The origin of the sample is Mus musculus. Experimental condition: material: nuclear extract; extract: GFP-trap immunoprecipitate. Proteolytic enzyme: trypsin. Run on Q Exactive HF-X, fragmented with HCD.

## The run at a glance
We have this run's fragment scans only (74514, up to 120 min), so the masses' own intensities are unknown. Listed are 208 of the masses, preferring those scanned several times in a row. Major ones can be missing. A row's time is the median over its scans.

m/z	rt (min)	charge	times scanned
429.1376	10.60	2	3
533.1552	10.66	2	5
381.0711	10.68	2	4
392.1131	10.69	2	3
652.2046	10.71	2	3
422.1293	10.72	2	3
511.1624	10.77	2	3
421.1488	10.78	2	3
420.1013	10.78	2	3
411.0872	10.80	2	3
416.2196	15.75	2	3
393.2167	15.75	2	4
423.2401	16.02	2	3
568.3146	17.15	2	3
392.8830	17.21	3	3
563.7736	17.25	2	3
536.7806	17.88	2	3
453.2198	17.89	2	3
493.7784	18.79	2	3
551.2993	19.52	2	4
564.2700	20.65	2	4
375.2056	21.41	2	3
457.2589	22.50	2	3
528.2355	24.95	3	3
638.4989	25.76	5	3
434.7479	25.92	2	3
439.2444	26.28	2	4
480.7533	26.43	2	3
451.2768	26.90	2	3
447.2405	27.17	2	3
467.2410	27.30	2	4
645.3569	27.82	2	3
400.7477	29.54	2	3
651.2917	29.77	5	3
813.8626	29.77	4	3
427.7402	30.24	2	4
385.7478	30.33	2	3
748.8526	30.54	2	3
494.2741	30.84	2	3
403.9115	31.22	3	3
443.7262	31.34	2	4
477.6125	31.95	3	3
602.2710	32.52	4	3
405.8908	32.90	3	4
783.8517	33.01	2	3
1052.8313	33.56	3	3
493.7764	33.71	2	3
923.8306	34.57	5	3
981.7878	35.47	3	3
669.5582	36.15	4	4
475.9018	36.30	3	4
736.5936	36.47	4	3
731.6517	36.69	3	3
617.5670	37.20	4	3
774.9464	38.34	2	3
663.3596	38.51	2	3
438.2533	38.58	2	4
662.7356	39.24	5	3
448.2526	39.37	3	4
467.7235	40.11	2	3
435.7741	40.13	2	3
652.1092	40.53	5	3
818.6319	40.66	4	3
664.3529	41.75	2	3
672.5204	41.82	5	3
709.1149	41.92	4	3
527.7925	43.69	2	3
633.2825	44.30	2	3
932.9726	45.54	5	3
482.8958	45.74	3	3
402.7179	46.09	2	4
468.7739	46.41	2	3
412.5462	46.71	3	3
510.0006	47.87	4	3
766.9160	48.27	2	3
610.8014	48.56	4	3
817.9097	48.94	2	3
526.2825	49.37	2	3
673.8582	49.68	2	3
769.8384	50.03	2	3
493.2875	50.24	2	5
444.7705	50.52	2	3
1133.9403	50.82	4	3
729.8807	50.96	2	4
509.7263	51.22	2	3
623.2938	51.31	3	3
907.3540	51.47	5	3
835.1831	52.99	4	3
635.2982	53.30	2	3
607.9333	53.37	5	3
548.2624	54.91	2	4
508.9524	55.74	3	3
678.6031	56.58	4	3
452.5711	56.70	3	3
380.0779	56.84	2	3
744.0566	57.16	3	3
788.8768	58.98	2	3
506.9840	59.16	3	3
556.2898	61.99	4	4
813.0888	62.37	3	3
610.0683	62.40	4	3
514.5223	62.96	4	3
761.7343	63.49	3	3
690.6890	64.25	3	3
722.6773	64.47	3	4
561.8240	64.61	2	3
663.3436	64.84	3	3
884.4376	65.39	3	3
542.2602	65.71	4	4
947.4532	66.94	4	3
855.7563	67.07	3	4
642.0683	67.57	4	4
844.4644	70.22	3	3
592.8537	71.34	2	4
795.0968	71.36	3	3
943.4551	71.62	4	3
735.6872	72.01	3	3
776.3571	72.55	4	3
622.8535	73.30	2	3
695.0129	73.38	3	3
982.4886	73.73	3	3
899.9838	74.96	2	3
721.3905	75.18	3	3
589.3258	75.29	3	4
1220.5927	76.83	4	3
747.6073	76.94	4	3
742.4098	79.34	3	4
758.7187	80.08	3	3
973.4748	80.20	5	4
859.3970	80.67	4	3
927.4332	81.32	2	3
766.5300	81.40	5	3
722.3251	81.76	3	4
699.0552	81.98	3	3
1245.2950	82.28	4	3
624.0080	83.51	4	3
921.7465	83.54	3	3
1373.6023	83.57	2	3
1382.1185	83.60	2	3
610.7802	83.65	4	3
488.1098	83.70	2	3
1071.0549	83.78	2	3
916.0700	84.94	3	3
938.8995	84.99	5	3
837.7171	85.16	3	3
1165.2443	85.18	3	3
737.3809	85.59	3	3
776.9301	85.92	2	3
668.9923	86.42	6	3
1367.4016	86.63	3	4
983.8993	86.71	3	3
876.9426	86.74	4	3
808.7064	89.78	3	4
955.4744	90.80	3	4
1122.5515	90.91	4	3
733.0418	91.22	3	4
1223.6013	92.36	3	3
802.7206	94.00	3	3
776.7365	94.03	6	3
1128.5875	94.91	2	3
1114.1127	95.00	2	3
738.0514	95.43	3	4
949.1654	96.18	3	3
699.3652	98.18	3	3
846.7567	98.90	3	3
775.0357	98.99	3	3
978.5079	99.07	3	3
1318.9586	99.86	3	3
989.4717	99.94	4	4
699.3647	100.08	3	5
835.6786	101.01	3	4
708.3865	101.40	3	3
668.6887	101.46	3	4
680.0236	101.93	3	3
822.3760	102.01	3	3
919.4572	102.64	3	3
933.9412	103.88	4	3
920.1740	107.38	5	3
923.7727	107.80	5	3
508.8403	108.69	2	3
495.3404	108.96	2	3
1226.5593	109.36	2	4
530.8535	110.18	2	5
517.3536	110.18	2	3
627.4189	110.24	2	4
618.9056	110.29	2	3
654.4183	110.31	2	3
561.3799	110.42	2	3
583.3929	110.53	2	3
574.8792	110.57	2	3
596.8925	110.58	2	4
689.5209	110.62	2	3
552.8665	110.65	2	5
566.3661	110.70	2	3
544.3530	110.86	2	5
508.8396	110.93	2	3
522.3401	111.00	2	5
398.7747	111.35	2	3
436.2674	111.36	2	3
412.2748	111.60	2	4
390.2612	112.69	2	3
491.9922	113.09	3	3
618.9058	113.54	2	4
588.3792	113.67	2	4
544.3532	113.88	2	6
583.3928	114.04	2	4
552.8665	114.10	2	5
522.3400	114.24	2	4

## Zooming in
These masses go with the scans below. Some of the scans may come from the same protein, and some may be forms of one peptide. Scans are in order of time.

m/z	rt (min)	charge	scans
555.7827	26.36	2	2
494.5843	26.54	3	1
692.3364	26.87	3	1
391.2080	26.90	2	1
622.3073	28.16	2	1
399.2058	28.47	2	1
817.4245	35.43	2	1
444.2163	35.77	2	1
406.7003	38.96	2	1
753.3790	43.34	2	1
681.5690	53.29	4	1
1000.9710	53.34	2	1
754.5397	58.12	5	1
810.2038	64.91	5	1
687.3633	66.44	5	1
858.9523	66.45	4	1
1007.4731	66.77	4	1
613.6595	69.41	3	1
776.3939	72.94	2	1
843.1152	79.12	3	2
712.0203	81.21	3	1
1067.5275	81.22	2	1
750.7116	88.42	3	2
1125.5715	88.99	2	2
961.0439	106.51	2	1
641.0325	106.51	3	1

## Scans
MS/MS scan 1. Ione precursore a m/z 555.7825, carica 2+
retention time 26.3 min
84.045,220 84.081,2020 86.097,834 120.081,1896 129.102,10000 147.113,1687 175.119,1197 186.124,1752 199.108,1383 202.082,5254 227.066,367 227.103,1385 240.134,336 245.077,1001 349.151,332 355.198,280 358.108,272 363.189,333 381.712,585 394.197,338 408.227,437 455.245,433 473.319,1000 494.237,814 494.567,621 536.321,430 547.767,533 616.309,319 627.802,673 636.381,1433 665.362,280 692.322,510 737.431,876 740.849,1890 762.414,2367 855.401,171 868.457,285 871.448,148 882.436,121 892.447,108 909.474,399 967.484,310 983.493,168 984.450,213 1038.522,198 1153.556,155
Marked peaks: imm(E-18) 84.045 | imm(K-17) 84.081 | imm(F) 120.081 | y1-18 129.102 | y1 147.113 | b2 202.082 | b3 349.151 | internal PEK 355.198 | y6^2+ 381.712 | y3 408.227 | y7^2+ 455.245 | y4 536.321 | internal PEKNF 616.309 | y5 665.362 | y6 762.414
Top candidate: SNFPEKNFK
Certainty: 99%

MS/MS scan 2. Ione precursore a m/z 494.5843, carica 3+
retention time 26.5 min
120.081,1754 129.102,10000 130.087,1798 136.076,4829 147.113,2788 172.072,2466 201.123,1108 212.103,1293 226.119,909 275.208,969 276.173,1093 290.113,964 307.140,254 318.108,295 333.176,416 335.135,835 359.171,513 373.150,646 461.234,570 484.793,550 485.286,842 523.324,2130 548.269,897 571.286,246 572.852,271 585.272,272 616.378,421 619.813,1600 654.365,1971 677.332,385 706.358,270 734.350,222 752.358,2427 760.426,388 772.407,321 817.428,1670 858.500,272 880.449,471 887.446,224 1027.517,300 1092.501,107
Marked peaks: imm(F) 120.081 | y1-18 129.102 | y1-17 130.087 | y1 147.113 | b2-18 226.119 | y3 333.176 | internal PNF 359.171 | y5 461.234 | y6 548.269 | y11^2+ 571.286 | b5-17 585.272 | y12^2+ 619.813 | y13^2+ 677.332 | y8-18 734.350 | y8 752.358 | y9 880.449 | y10 1027.517
Top candidate: KDPNFKGFSGAGEK
Certainty: 99%
Apparently also in the isolation window: GNYMTFKK/2 at m/z 494.75, with b2 172.072 | y2 275.208 | b3 335.135 | y4 523.324 | y5 654.365 | y6 817.428

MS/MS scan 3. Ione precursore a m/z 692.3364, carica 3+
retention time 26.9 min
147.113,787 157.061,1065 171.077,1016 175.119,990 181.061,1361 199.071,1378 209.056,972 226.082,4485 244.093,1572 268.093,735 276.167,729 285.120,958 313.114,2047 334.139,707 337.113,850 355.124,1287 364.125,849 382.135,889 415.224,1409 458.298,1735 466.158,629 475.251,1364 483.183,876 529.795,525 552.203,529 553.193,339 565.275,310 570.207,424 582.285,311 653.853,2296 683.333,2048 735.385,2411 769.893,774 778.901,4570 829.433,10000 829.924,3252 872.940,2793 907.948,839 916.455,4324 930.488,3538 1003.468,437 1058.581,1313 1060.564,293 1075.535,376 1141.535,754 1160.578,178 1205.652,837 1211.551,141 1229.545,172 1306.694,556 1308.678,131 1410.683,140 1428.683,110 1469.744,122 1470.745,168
Marked peaks: y1 147.113 | b2-18 226.082 | b2 244.093 | b3-18 313.114 | y7^2+ 415.224 | y4 475.251 | y9^2+ 529.795 | y11^2+ 653.853 | internal PEKAQE 683.333 | y12^2+ 735.385 | y13-18^2+ 769.893 | y13^2+ 778.901 | y7 829.433 | y15^2+ 872.940 | y16-17^2+ 907.948 | y16^2+ 916.455 | y8 930.488 | y9 1058.581 | y10 1205.652 | y11 1306.694
Top candidate: ENSSTSYTFKTPEKAQEK
Certainty: 99%

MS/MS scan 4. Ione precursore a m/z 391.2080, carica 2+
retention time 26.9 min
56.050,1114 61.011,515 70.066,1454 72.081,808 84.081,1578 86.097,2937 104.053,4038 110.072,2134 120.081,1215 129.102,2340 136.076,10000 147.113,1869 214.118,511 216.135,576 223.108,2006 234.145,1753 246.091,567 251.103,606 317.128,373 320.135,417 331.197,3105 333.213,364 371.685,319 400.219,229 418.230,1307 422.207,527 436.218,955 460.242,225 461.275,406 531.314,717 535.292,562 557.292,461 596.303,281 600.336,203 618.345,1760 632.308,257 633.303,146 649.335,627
Marked peaks: imm(P) 70.066 | imm(K-17) 84.081 | imm(L/I) 86.097 | y1-18 129.102 | imm(Y) 136.076 | y1 147.113 | y2-18 216.135 | a2 223.108 | y2 234.145 | b2 251.103 | y3 331.197 | y4-18 400.219 | y4 418.230 | y5 531.314 | y6-18 600.336 | y6 618.345
Top candidate: YSLSPSK
Certainty: 99%

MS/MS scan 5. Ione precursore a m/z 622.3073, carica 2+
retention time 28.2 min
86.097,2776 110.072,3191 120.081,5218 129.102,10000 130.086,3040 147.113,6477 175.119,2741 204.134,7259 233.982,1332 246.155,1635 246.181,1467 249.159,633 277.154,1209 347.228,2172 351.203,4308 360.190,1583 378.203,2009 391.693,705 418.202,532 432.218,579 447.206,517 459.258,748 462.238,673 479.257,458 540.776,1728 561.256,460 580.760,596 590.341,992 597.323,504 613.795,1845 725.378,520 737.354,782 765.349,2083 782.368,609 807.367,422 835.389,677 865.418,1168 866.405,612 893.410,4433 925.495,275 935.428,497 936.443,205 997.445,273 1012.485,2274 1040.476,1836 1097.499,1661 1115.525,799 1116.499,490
Marked peaks: imm(F) 120.081 | y1-18 129.102 | y1-17 130.086 | y1 147.113 | y2 204.134 | y3 351.203 | b4 432.218 | b8^2+ 447.206 | y4-17 462.238 | y4 479.257 | b5 561.256 | prec-17^2+ 613.795 | a7 737.354 | b7 765.349 | a8 865.418 | b8 893.410 | a9 1012.485 | b9 1040.476 | b10 1097.499
Top candidate: STSREGFQFGK
Certainty: 99%

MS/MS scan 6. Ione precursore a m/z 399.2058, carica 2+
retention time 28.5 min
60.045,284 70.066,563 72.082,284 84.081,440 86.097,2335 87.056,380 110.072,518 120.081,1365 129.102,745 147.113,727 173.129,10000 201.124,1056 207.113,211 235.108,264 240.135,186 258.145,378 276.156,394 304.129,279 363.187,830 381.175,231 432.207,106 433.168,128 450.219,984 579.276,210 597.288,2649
Marked peaks: a1 60.045 | imm(K-17) 84.081 | imm(L/I) 86.097 | imm(F) 120.081 | y1-18 129.102 | y1 147.113 | a2 173.129 | b2 201.124 | internal FS-28 207.113 | internal FS 235.108 | y2-18 258.145 | y2 276.156 | y3 363.187 | y4-18 432.207 | y4 450.219 | y5-18 579.276 | y5 597.288
Top candidate: SIFSSEK
Certainty: 99%

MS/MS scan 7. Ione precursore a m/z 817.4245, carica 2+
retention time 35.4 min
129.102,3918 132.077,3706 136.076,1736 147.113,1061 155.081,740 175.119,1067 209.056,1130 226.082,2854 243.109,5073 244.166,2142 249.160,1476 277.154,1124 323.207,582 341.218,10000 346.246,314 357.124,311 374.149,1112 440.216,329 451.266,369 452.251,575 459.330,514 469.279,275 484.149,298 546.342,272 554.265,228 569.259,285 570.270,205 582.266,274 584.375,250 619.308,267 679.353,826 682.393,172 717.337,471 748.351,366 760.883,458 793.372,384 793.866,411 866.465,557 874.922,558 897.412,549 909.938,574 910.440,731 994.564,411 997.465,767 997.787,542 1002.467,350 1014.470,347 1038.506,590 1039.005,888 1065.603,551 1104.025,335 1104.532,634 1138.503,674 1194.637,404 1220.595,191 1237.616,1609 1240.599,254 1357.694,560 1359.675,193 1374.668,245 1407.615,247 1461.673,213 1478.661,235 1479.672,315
Marked peaks: y1-18 129.102 | imm(Y) 136.076 | y1 147.113 | a2 249.160 | b2 277.154 | y3 346.246 | b3 440.216 | y4 459.330 | b4 569.259 | y11^2+ 679.353 | y12^2+ 760.883 | y7 866.465 | y8 994.564 | y9 1065.603 | y10 1194.637 | y11 1357.694
Top candidate: LYYEAKEYDLAKK
Certainty: 99%
Apparently also in the isolation window: NQMGSLATANSHPTNNENVQPPK/3 at m/z 817.06, with b2 243.109 | y2 244.166 | y3 341.218 | b3 374.149 | y4 469.279 | y6 682.393 | y11 1237.616 | y12 1374.668

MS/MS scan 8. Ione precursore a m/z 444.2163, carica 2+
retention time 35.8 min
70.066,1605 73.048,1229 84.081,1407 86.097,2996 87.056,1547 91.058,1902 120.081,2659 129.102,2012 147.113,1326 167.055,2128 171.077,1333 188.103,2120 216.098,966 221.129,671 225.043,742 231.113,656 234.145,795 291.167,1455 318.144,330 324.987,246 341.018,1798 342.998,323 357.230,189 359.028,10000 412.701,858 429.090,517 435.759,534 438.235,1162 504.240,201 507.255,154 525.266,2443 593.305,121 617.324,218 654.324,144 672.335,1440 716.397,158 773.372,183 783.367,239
Marked peaks: imm(K-17) 84.081 | a1 87.056 | imm(F) 120.081 | y1-18 129.102 | y1 147.113 | a2 188.103 | b2 216.098 | y2 234.145 | y3 291.167 | y4 438.235 | y5-18 507.255 | y5 525.266 | y6-18 654.324 | y6 672.335
Top candidate: NTFSFGSK
Certainty: 99%

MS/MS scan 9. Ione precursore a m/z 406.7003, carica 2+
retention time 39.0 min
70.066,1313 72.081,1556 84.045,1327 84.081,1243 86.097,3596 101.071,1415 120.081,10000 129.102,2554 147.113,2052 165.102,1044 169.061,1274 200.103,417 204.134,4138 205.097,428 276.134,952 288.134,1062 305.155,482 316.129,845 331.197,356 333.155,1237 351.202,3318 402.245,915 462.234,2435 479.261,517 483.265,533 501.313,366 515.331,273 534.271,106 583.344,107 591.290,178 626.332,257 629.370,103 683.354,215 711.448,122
Relative to scan 5, this peptide measures about 431.21 Da lighter. Recurring here: that scan's y1, y2, y3 and y4.
Marked peaks: imm(E-18) 84.045 | imm(K-17) 84.081 | imm(Q) 101.071 | imm(F) 120.081 | y1-18 129.102 | y1 147.113 | b2-18 169.061 | y2 204.134 | internal GF 205.097 | internal FQ 276.134 | y5-17^2+ 305.155 | b3-18 316.129 | internal GFQ 333.155 | y3 351.202 | y4-17 462.234 | y4 479.261 | y5 626.332 | y6 683.354
Top candidate: EGFQFGK
Certainty: 99%

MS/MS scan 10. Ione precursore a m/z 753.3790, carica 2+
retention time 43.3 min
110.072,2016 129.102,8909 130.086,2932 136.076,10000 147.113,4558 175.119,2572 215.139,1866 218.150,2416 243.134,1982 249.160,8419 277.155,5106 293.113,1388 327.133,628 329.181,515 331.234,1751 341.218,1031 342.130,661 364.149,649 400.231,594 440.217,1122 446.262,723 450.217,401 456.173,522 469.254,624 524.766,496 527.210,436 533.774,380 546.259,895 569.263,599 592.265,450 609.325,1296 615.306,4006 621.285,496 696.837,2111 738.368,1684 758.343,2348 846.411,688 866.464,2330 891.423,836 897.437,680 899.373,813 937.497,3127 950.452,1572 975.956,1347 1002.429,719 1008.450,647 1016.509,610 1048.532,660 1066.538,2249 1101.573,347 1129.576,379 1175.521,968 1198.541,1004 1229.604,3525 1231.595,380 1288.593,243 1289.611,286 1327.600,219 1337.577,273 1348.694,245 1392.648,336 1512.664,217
Compared with scan 7, this peptide measures about 128.09 Da lighter. Recurring here: scan 7's b2, b3, b4 and y1. Shifted by that mass: scan 7's y3 to 218.150 (y2 here), y4 to 331.234 (y3 here), y7 to 738.368 (y6 here), y8 to 866.464 (y7 here), y9 to 937.497 (y8 here).
Marked peaks: y1-18 129.102 | y1-17 130.086 | imm(Y) 136.076 | y1 147.113 | y2 218.150 | a2 249.160 | b2 277.155 | internal YE 293.113 | internal YY 327.133 | internal EAK 329.181 | y3 331.234 | internal YEA 364.149 | b3 440.217 | y4 446.262 | internal YYE 456.173 | y8^2+ 469.254 | y9-18^2+ 524.766 | internal YYEA 527.210 | y9^2+ 533.774 | b4 569.263 | y5 609.325 | y10^2+ 615.306 | y11^2+ 696.837 | y6 738.368 | y7 866.464 | b7 897.437 | y8 937.497 | y9-18 1048.532 | y9 1066.538 | b9 1175.521 | y10 1229.604 | b10 1288.593
Top candidate: LYYEAKEYDLAK
Certainty: 99%

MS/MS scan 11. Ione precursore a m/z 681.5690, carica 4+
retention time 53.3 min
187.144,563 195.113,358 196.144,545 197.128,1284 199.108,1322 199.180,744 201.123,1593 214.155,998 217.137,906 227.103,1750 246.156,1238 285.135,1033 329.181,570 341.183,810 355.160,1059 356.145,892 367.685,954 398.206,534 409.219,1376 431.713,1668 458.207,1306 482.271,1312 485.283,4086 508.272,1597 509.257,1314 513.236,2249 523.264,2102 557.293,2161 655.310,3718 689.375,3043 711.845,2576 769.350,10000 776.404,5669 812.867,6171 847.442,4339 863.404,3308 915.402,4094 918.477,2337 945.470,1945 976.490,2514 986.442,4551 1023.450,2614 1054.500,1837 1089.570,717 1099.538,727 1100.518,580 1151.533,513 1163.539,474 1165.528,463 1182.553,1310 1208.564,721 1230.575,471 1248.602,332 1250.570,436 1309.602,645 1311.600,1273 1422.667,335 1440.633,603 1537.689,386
Marked peaks: b3 329.181 | internal PEE 356.145 | b8^2+ 458.207 | y12^3+ 513.236 | b5 557.293 | y12^2+ 769.350 | y13^2+ 812.867 | b8 915.402 | b9 986.442 | y8 1054.500 | y9-17 1165.528 | y9 1182.553 | y10 1311.600 | y11 1440.633 | y12 1537.689
Top candidate: KAEDIENDALSPEEQEECKNYLR
Certainty: 90%

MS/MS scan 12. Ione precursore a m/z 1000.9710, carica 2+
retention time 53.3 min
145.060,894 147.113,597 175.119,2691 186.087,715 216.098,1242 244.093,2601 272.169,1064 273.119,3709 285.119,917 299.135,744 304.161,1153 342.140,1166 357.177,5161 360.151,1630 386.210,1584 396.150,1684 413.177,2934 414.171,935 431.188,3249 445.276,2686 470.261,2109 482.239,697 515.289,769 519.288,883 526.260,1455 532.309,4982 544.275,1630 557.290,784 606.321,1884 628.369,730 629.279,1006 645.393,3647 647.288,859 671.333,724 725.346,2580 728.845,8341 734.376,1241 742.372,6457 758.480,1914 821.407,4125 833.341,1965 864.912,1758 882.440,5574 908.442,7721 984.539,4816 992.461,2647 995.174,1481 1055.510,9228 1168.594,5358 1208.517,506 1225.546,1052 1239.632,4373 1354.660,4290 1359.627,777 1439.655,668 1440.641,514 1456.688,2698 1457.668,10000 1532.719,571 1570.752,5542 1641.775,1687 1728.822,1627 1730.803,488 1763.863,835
Marked peaks: b2 145.060 | y1 175.119 | internal GQ 186.087 | internal QS 216.098 | b3 273.119 | y2 304.161 | b4-18 342.140 | b4 360.151 | b5-18 413.177 | b5 431.188 | y4 519.288 | b6-18 526.260 | b6 544.275 | y5 606.321 | b7 647.288 | y6 734.376 | y7 821.407 | b9 833.341 | y16^2+ 864.912 | y8 908.442 | prec-17^2+ 992.461 | y9 1055.510 | y10 1168.594 | y11 1239.632 | y12 1354.660 | y13-18 1439.655 | y13-17 1440.641 | y13 1457.668 | y14 1570.752 | y15 1641.775 | y16 1728.822
Top candidate: SGQSALCDALFSSQSSKER
Certainty: 99%

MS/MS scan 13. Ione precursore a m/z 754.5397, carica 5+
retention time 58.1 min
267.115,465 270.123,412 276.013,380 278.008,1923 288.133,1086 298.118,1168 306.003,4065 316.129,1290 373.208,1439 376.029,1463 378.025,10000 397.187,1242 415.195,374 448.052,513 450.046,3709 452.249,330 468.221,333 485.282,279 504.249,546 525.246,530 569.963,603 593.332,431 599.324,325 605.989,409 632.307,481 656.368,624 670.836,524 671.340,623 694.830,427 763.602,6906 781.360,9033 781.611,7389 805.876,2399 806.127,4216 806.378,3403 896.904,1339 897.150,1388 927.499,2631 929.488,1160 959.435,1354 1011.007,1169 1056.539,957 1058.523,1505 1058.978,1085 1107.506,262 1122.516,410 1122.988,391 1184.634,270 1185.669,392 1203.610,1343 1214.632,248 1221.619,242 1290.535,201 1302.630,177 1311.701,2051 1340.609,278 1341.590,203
Marked peaks: y3 373.208 | y4 504.249 | y5 632.307 | y11^2+ 670.836 | y11^2+ iso1 671.340 | y8 927.499 | y9 1056.539 | y10 1203.610
Top candidate: ANTSSDLEKDDDAYKTEDSDDIHFEPVVQMPEK
Certainty: 90%

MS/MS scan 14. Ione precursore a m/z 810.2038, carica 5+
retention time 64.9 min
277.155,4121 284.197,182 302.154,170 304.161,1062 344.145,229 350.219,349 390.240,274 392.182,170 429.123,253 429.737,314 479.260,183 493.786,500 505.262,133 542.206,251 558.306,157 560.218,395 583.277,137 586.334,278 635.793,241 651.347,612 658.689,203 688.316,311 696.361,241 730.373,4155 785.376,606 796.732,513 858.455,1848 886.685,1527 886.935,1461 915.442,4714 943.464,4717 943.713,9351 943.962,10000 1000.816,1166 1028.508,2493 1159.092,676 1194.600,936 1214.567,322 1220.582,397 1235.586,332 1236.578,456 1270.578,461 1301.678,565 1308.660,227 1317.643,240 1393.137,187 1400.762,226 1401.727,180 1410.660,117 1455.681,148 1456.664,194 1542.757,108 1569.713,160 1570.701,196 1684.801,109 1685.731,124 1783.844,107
Marked peaks: b2 277.155 | y2 304.161 | internal LDD 344.145 | b3 390.240 | internal YLD 392.182 | y7^2+ 429.737 | y8^2+ 493.786 | b4 505.262 | y9^2+ 558.306 | y10^2+ 651.347 | internal PLEENL 696.361 | y6 730.373 | y20^3+ 796.732 | y7 858.455 | y23^3+ 915.442 | y26^3+ 1028.508 | y19^2+ 1159.092 | y20^2+ 1194.600 | y10 1301.678 | y11 1400.762
Top candidate: LYLDDSEKPLEENLADNDKECVIVWEKKPTVEER
Certainty: 90%

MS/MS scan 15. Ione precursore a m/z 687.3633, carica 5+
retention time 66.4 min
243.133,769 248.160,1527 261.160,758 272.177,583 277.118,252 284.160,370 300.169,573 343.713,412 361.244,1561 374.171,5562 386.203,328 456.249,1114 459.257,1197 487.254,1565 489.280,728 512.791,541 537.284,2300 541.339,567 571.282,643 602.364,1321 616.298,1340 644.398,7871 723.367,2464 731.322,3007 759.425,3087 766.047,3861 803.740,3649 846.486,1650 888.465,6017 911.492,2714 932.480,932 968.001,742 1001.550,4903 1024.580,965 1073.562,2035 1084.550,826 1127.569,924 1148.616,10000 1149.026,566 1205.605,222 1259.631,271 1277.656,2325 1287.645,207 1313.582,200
Marked peaks: internal KGEA 386.203 | b9^2+ 456.249 | y4 489.280 | b10^2+ 512.791 | b5 541.339 | y5 602.364 | y20^3+ 766.047 | y21^3+ 803.740 | y7 846.486 | b9 911.492 | y16^2+ 932.480 | y17^2+ 968.001 | b10 1024.580
Top candidate: LIKGEAGQNLLETMAHDRLSQSGHMLLNLSR
Certainty: 90%

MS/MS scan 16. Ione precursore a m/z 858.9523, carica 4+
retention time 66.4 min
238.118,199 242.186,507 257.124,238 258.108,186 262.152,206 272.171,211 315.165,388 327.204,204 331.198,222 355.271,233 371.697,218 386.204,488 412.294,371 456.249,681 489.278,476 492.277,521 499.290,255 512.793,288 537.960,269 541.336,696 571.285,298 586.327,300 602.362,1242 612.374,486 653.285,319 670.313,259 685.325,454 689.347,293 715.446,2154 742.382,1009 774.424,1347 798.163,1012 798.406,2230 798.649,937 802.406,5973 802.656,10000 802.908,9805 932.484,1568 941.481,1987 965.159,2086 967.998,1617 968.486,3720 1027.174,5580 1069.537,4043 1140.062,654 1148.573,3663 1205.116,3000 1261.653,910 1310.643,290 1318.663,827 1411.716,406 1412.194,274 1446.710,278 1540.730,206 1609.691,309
The same neutral mass as scan 15, at another charge and at about the same time. Shared peaks include scan 15's b5, b9^2+, b10^2+, y4, y5, y16^2+ and y17^2+.
Marked peaks: internal AGQ 257.124 | internal GEA 258.108 | y2 262.152 | internal KGE 315.165 | b3 355.271 | internal KGEA 386.204 | b4 412.294 | b9^2+ 456.249 | y4 489.278 | y8^2+ 492.277 | b10^2+ 512.793 | y14^3+ 537.960 | b5 541.336 | y5 602.362 | b6 612.374 | y18^3+ 689.347 | y6 715.446 | b22^3+ 798.406 | y29^4+ 802.406 | y29^4+ iso1 802.656 | y29^4+ iso2 802.908 | y16^2+ 932.484 | y17^2+ 967.998 | y29^3+ 1069.537 | y20-17^2+ 1140.062 | y20^2+ 1148.573 | y21^2+ 1205.116 | y22^2+ 1261.653 | y23^2+ 1318.663 | y26^2+ 1446.710
Top candidate: LIKGEAGQNLLETMAHDRLSQSGHMLLNLSR
Certainty: 99%

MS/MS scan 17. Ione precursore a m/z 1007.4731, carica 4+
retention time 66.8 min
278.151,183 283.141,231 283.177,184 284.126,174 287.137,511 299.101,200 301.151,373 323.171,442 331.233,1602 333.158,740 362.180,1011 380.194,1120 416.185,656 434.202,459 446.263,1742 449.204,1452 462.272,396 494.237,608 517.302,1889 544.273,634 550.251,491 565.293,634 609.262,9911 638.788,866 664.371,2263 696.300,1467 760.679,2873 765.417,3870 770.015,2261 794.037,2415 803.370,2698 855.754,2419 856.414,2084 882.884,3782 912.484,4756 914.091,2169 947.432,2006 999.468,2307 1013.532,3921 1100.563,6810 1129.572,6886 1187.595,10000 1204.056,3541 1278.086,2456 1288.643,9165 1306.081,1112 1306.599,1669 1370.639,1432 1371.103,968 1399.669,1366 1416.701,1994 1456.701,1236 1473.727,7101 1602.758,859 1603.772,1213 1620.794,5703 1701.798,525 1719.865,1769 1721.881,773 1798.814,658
Marked peaks: internal GQT 287.137 | internal KN(deam)G 301.151 | y3 331.233 | internal FGQ 333.158 | b3-18 362.180 | b3 380.194 | internal SFQA 434.202 | y4 446.263 | b4 494.237 | y5 517.302 | b5 609.262 | b11^2+ 638.788 | y6 664.371 | b12^2+ 696.300 | y7 765.417 | b22^3+ 770.015 | b16^2+ 882.884 | y8 912.484 | b27^3+ 947.432 | y9 1013.532 | y10 1100.563 | y11 1187.595 | b23^2+ 1204.056 | y12 1288.643 | y13-17 1399.669 | y13 1416.701 | y14-17 1456.701 | y14 1473.727 | y15-17 1603.772 | y15 1620.794 | y16 1719.865
Top candidate: HLENDPSFQAHDTSGQKN(deam)GSGVVFGQTSSTFTFADLAK
Certainty: 30%
Other candidates: something else (confidence 70%)

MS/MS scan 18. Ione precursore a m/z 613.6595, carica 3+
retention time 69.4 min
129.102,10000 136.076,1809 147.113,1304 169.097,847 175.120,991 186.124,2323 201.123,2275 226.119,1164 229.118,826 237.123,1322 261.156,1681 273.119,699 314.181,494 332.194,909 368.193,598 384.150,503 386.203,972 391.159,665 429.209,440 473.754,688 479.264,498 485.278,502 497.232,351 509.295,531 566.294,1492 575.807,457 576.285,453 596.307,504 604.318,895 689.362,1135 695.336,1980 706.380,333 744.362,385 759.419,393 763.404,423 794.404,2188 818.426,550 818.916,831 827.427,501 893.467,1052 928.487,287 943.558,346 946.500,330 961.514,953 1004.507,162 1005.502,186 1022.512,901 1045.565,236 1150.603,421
Marked peaks: y1-18 129.102 | y1 147.113 | b2-17 169.097 | b2 186.124 | internal EV-28 201.123 | internal EV 229.118 | y2 261.156 | b3 314.181 | y3 332.194 | internal QDF 391.159 | b4 429.209 | b8^2+ 473.754 | y4 479.264 | y5 566.294 | y10^2+ 575.807 | b6 689.362 | y6 695.336 | y13^2+ 763.404 | y7 794.404 | y14-18^2+ 818.426 | y14-17^2+ 818.916 | y14^2+ 827.427 | y8 893.467 | b8-18 928.487 | b8 946.500 | y9-18 1004.507 | y9-18 iso1 1005.502 | y9 1022.512 | b9 1045.565 | y10 1150.603
Top candidate: GKQDFLKEVVESFANK
Certainty: 99%

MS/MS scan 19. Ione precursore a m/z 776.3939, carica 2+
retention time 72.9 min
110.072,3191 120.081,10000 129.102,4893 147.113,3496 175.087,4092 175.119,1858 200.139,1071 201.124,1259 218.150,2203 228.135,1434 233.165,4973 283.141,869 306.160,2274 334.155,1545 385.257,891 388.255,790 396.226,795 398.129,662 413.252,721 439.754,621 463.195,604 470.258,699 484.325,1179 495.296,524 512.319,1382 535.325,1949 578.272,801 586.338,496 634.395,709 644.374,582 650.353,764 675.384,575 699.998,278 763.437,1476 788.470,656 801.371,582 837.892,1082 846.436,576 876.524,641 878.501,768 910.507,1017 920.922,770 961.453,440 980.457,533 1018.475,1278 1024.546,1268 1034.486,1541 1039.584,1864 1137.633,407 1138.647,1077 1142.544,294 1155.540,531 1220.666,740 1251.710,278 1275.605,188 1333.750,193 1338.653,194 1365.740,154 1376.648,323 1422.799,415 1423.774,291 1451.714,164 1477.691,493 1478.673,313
Marked peaks: imm(F) 120.081 | y1-18 129.102 | y1 147.113 | b5-17 398.129 | y5 634.395 | y6 763.437 | y7 910.507 | y8 1024.546 | y9 1137.633
Top candidate: ADGGNLNFEFQIVK
Certainty: 99%
Apparently also in the isolation window: KGNLVYIIDFGLAK/2 at m/z 775.95, with y2 218.150 | y4 388.255 | b4 413.252 | b5 512.319 | y5 535.325 | y6 650.353 | b6 675.384 | b7 788.470 | y8 876.524 | y9 1039.584 | y10 1138.647 | b11 1220.666 | b12 1333.750 | y13 1422.799

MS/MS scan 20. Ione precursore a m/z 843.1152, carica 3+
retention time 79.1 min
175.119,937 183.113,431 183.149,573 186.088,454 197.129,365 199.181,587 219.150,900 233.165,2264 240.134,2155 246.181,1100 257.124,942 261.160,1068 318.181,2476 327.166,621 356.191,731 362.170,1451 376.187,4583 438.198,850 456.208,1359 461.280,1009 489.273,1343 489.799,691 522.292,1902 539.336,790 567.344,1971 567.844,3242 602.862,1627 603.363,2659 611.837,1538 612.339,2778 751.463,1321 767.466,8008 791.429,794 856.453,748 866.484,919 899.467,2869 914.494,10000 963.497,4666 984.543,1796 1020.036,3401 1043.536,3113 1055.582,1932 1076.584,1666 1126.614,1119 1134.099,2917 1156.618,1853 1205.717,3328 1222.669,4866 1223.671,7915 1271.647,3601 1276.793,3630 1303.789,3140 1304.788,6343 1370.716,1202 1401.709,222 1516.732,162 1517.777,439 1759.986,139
Marked peaks: y1 175.119 | a2 233.165 | b2 261.160 | b3 376.187 | a4 461.280 | b4 489.273 | y6 751.463 | y13^2+ 791.429 | y7 866.484 | y15^2+ 899.467 | y16^2+ 963.497 | y17^2+ 1020.036 | y18^2+ 1076.584 | y19^2+ 1134.099
Top candidate: LFDLIQSELYARPDDIHVNIR
Certainty: 90%
Apparently also in the isolation window: GVAGALRPLLQGAVPAASEPPVLDVK/3 at m/z 842.49, with y2 246.181 | b5 356.191 | y7 767.466 | y12 1222.669 | b14 1303.789

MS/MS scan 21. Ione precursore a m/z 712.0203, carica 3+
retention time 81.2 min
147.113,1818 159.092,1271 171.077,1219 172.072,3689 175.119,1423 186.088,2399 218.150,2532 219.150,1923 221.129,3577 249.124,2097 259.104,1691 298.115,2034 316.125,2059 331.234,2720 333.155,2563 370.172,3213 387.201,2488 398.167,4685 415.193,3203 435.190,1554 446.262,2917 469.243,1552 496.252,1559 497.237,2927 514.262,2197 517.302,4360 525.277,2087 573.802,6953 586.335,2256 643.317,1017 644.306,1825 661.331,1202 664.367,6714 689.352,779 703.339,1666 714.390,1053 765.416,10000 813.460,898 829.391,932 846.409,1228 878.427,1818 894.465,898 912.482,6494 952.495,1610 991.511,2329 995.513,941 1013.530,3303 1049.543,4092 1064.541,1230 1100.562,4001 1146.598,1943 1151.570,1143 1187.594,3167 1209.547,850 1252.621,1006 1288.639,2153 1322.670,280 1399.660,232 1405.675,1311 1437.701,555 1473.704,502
Marked peaks: y1 147.113 | b2 172.072 | internal GQ 186.088 | y2 218.150 | internal TF-28 221.129 | internal TF 249.124 | b3 259.104 | b4-18 298.115 | b4 316.125 | y3 331.234 | internal FGQ 333.155 | a5 387.201 | b5-17 398.167 | b5 415.193 | internal TFAD 435.190 | y4 446.262 | b6-18 496.252 | b6-17 497.237 | b6 514.262 | y5 517.302 | b7-18 643.317 | b7-17 644.306 | b7 661.331 | y6 664.367 | y7 765.416 | b9-17 829.391 | b9 846.409 | y8-18 894.465 | y8 912.482 | y9-18 995.513 | y9 1013.530 | y10 1100.562 | y11 1187.594 | y12 1288.639
Top candidate: NGSGVVFGQTSSTFTFADLAK
Certainty: 99%

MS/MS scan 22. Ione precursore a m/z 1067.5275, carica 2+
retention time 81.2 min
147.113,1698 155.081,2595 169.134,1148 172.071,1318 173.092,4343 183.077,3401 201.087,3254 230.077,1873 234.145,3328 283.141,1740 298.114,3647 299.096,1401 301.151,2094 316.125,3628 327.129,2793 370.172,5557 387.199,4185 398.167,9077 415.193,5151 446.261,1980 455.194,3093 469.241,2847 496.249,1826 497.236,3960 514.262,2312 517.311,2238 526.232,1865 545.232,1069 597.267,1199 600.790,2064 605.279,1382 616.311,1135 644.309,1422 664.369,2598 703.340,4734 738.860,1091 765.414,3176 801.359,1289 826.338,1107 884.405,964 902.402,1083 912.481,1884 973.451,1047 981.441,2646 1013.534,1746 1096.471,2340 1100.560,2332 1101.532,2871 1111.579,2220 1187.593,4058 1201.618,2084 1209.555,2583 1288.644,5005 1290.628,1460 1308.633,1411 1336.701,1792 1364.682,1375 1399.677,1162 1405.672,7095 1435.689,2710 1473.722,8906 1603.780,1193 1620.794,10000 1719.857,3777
The same neutral mass as scan 21, in a different charge state and at about the same time. Recurring here: scan 21's y4, y6, y7, y8, y9, y10, y11 and y12.
Marked peaks: y1 147.113 | b2 172.071 | b4-18 298.114 | b4-17 299.096 | internal GSGV 301.151 | b4 316.125 | a5 387.199 | b5-17 398.167 | b5 415.193 | y4 446.261 | b6-18 496.249 | b6-17 497.236 | b6 514.262 | b7-17 644.309 | y6 664.369 | y7 765.414 | y8 912.481 | y9 1013.534 | y10 1100.560 | y11 1187.593 | y12 1288.644 | y13-17 1399.677 | y14 1473.722 | y15 1620.794 | y16 1719.857
Top candidate: NGSGVVFGQTSSTFTFADLAK
Certainty: 99%

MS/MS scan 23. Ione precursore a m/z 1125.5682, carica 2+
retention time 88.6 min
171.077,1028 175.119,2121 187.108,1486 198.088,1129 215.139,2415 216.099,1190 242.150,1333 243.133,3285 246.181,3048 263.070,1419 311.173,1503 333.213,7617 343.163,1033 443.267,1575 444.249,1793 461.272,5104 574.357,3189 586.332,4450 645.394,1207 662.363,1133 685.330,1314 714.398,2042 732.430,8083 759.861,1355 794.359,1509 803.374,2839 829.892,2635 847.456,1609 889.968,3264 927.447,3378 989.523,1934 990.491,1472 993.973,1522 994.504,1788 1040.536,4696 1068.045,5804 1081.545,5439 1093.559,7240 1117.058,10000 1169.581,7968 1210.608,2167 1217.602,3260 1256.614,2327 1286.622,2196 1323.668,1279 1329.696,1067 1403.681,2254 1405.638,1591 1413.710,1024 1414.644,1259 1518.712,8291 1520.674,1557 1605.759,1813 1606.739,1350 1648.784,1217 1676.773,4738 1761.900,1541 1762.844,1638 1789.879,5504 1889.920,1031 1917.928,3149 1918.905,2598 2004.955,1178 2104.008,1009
Marked peaks: a2 187.108 | internal QS-18 198.088 | internal EL-28 215.139 | internal QS 216.099 | internal LQ 242.150 | internal EL 243.133 | y2 246.181 | y3 333.213 | b3 343.163 | y4-18 443.267 | y4-17 444.249 | y4 461.272 | y5 574.357 | y6 645.394 | b6 685.330 | y7 732.430 | b13^2+ 759.861 | b14-18^2+ 794.359 | b14^2+ 803.374 | b15-18^2+ 829.892 | y8 847.456 | y16^2+ 889.968 | b8 927.447 | b18-18^2+ 993.973 | y9 994.504 | b9 1040.536 | y19^2+ 1068.045 | y10 1081.545 | prec-17^2+ 1117.058 | b10 1169.581 | y11 1210.608 | b11 1256.614 | y12 1323.668 | b12 1403.681 | b13 1518.712 | b14 1605.759 | a15 1648.784 | b15 1676.773 | y16-17 1761.900 | b16 1789.879 | a17 1889.920 | b17 1917.928 | b18 2004.955 | b19 2104.008
Top candidate: DVQEGRELLESFDSALQSVK
Certainty: 99%

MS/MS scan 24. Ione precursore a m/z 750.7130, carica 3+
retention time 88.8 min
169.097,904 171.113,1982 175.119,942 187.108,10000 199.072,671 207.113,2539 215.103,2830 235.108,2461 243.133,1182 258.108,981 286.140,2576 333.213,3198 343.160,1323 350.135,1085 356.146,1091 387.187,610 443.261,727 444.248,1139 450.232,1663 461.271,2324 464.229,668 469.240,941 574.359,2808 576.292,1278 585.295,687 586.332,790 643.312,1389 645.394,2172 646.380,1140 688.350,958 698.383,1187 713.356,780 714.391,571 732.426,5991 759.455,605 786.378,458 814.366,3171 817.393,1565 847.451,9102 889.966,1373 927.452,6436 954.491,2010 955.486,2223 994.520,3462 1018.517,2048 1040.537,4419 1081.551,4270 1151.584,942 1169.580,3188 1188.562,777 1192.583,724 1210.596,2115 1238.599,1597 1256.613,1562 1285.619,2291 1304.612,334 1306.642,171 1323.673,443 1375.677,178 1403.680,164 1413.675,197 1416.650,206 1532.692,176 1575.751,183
The same neutral mass as scan 23, at another charge and at about the same time. Shared peaks include scan 23's y6, y7, y8, y9, y10, y11, y12 and y16^2+.
Marked peaks: a2 187.108 | internal SF-28 207.113 | b2 215.103 | internal SF 235.108 | internal EL 243.133 | internal QE 258.108 | y3 333.213 | b3 343.160 | internal SFD 350.135 | internal DSAL 387.187 | y4-18 443.261 | y4-17 444.248 | y4 461.271 | b8^2+ 464.229 | y5 574.359 | b10-18^2+ 576.292 | b10^2+ 585.295 | y6 645.394 | y7 732.426 | a7 786.378 | b7 814.366 | y8 847.451 | y16^2+ 889.966 | b8 927.452 | y17^2+ 954.491 | y9 994.520 | y18^2+ 1018.517 | b9 1040.537 | y10 1081.551 | b10 1169.580 | y11-18 1192.583 | y11 1210.596 | b11-18 1238.599 | b11 1256.613 | y12-17 1306.642 | y12 1323.673 | a12 1375.677 | b12 1403.680
Top candidate: DVQEGRELLESFDSALQSVK
Certainty: 99%
Apparently also in the isolation window: GLDFPAIQHVINYDMPEEIENYVHR/4 at m/z 750.61, with b2 171.113 | y1 175.119 | b3 286.140 | y5 688.350 | y6 817.393 | y9 1188.562 | y10 1285.619 | y11 1416.650

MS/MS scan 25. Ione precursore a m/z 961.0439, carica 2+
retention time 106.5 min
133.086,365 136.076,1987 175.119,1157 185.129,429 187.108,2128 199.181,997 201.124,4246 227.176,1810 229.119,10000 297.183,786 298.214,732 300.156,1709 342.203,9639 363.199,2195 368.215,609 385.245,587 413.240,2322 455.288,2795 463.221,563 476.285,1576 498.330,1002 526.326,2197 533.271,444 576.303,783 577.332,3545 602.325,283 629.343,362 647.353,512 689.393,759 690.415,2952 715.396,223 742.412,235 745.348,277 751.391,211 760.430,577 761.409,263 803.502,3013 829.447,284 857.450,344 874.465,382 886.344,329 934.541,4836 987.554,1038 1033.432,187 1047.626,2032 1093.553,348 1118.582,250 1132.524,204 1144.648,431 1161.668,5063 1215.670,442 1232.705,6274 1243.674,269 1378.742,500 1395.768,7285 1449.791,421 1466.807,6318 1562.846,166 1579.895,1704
Marked peaks: imm(Y) 136.076 | y1 175.119 | internal LA 185.129 | internal LL-28 199.181 | a2 201.124 | internal LL 227.176 | b2 229.119 | internal LLA 298.214 | b3 342.203 | y3 363.199 | b4 455.288 | y4 476.285 | a5 498.330 | b5 526.326 | y5 577.332 | b6 689.393 | y6 690.415 | b7-18 742.412 | b7 760.430 | y7 803.502 | b8-17 857.450 | b8 874.465 | y8 934.541 | b9 987.554 | y9 1047.626 | y10-17 1144.648 | y10 1161.668 | y11-17 1215.670 | y11 1232.705 | y12-17 1378.742 | y12 1395.768 | y13-17 1449.791 | y13 1466.807 | y14 1579.895
Top candidate: DLLLAYANLMLLTLSTR
Certainty: 99%

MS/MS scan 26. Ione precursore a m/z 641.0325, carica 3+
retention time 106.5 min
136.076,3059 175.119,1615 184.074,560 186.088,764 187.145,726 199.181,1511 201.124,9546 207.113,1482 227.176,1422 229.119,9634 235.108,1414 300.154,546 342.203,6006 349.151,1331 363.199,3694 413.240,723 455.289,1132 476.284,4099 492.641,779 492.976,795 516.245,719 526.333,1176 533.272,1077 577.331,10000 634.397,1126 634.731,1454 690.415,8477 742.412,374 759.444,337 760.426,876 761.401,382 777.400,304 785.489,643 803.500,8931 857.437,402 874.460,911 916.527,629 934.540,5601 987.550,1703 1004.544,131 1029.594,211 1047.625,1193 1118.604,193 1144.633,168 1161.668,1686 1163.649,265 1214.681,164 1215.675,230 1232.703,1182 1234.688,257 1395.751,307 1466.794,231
The same neutral mass as scan 25, at another charge and at about the same time. The peaks in common include scan 25's y5, y6, y7, y8, y9, y10, y11 and y13.
Marked peaks: imm(Y) 136.076 | y1 175.119 | internal AN 186.088 | internal LL-28 199.181 | a2 201.124 | internal AY-28 207.113 | internal LL 227.176 | b2 229.119 | internal AY 235.108 | b3 342.203 | internal YAN 349.151 | y3 363.199 | b4 455.289 | y4 476.284 | y5 577.331 | y6 690.415 | b7-18 742.412 | b7 760.426 | y7-18 785.489 | y7 803.500 | b8-17 857.437 | b8 874.460 | y8-18 916.527 | y8 934.540 | b9 987.550 | y9 1047.625 | b10 1118.604 | y10-17 1144.633 | y10 1161.668 | y11-17 1215.675 | y11 1232.703 | y13 1466.794
Top candidate: DLLLAYANLMLLTLSTR
Certainty: 99%

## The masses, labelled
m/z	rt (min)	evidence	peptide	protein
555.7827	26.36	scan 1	SNFPEKNFK	Ranbp2
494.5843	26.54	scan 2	KDPNFKGFSGAGEK	Ranbp2
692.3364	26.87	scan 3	ENSSTSYTFKTPEKAQEK	Ranbp2
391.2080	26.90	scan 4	YSLSPSK	Ranbp2
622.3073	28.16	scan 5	STSREGFQFGK	Ranbp2
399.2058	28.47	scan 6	SIFSSEK	Ranbp2
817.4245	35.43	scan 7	LYYEAKEYDLAKK	Ranbp2
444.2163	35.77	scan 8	NTFSFGSK	Ranbp2
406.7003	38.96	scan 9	EGFQFGK	Ranbp2
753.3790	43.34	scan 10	LYYEAKEYDLAK	Ranbp2
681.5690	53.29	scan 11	KAEDIENDALSPEEQEECKNYLR	Ranbp2
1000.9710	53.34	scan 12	SGQSALCDALFSSQSSKER	Ranbp2
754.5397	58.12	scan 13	ANTSSDLEKDDDAYKTEDSDDIHFEPVVQMPEK	Ranbp2
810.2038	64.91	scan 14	LYLDDSEKPLEENLADNDKECVIVWEKKPTVEER	Ranbp2
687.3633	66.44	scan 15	LIKGEAGQNLLETMAHDRLSQSGHMLLNLSR	Ranbp2
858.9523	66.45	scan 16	LIKGEAGQNLLETMAHDRLSQSGHMLLNLSR	Ranbp2
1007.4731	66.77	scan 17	HLENDPSFQAHDTSGQKN(deam)GSGVVFGQTSSTFTFADLAK (only a guess)	Ranbp2, if the peptide is right
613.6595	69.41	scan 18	GKQDFLKEVVESFANK	Ranbp2
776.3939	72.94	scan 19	ADGGNLNFEFQIVK	Ranbp2
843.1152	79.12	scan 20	LFDLIQSELYARPDDIHVNIR	Ranbp2
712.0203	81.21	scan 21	NGSGVVFGQTSSTFTFADLAK	Ranbp2
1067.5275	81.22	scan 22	NGSGVVFGQTSSTFTFADLAK	Ranbp2
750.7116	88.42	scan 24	DVQEGRELLESFDSALQSVK	Ranbp2
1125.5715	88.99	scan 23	DVQEGRELLESFDSALQSVK	Ranbp2
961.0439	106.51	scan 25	DLLLAYANLMLLTLSTR	Ranbp2
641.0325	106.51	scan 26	DLLLAYANLMLLTLSTR	Ranbp2

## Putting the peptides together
- Scans 1, 2, 3, 4, 5, 6, 7, 8, 9, 10, 11, 12, 13, 14, 15, 16, 18, 19, 20, 21, 22, 23, 24, 25 and 26: 21 peptides of E3 SUMO-protein ligase RanBP2 (Ranbp2, Q9ERU9). These scans cover residues 35-47, 150-170, 234-270, 333-398, 690-712, 785-791, 1095-1102, 1331-1344, 1678-1686, 1769-1814, 1827-1859, 2361-2367, 2440-2457 and 2525-2558 of its 3053 residues. Scan 17 may belong here too.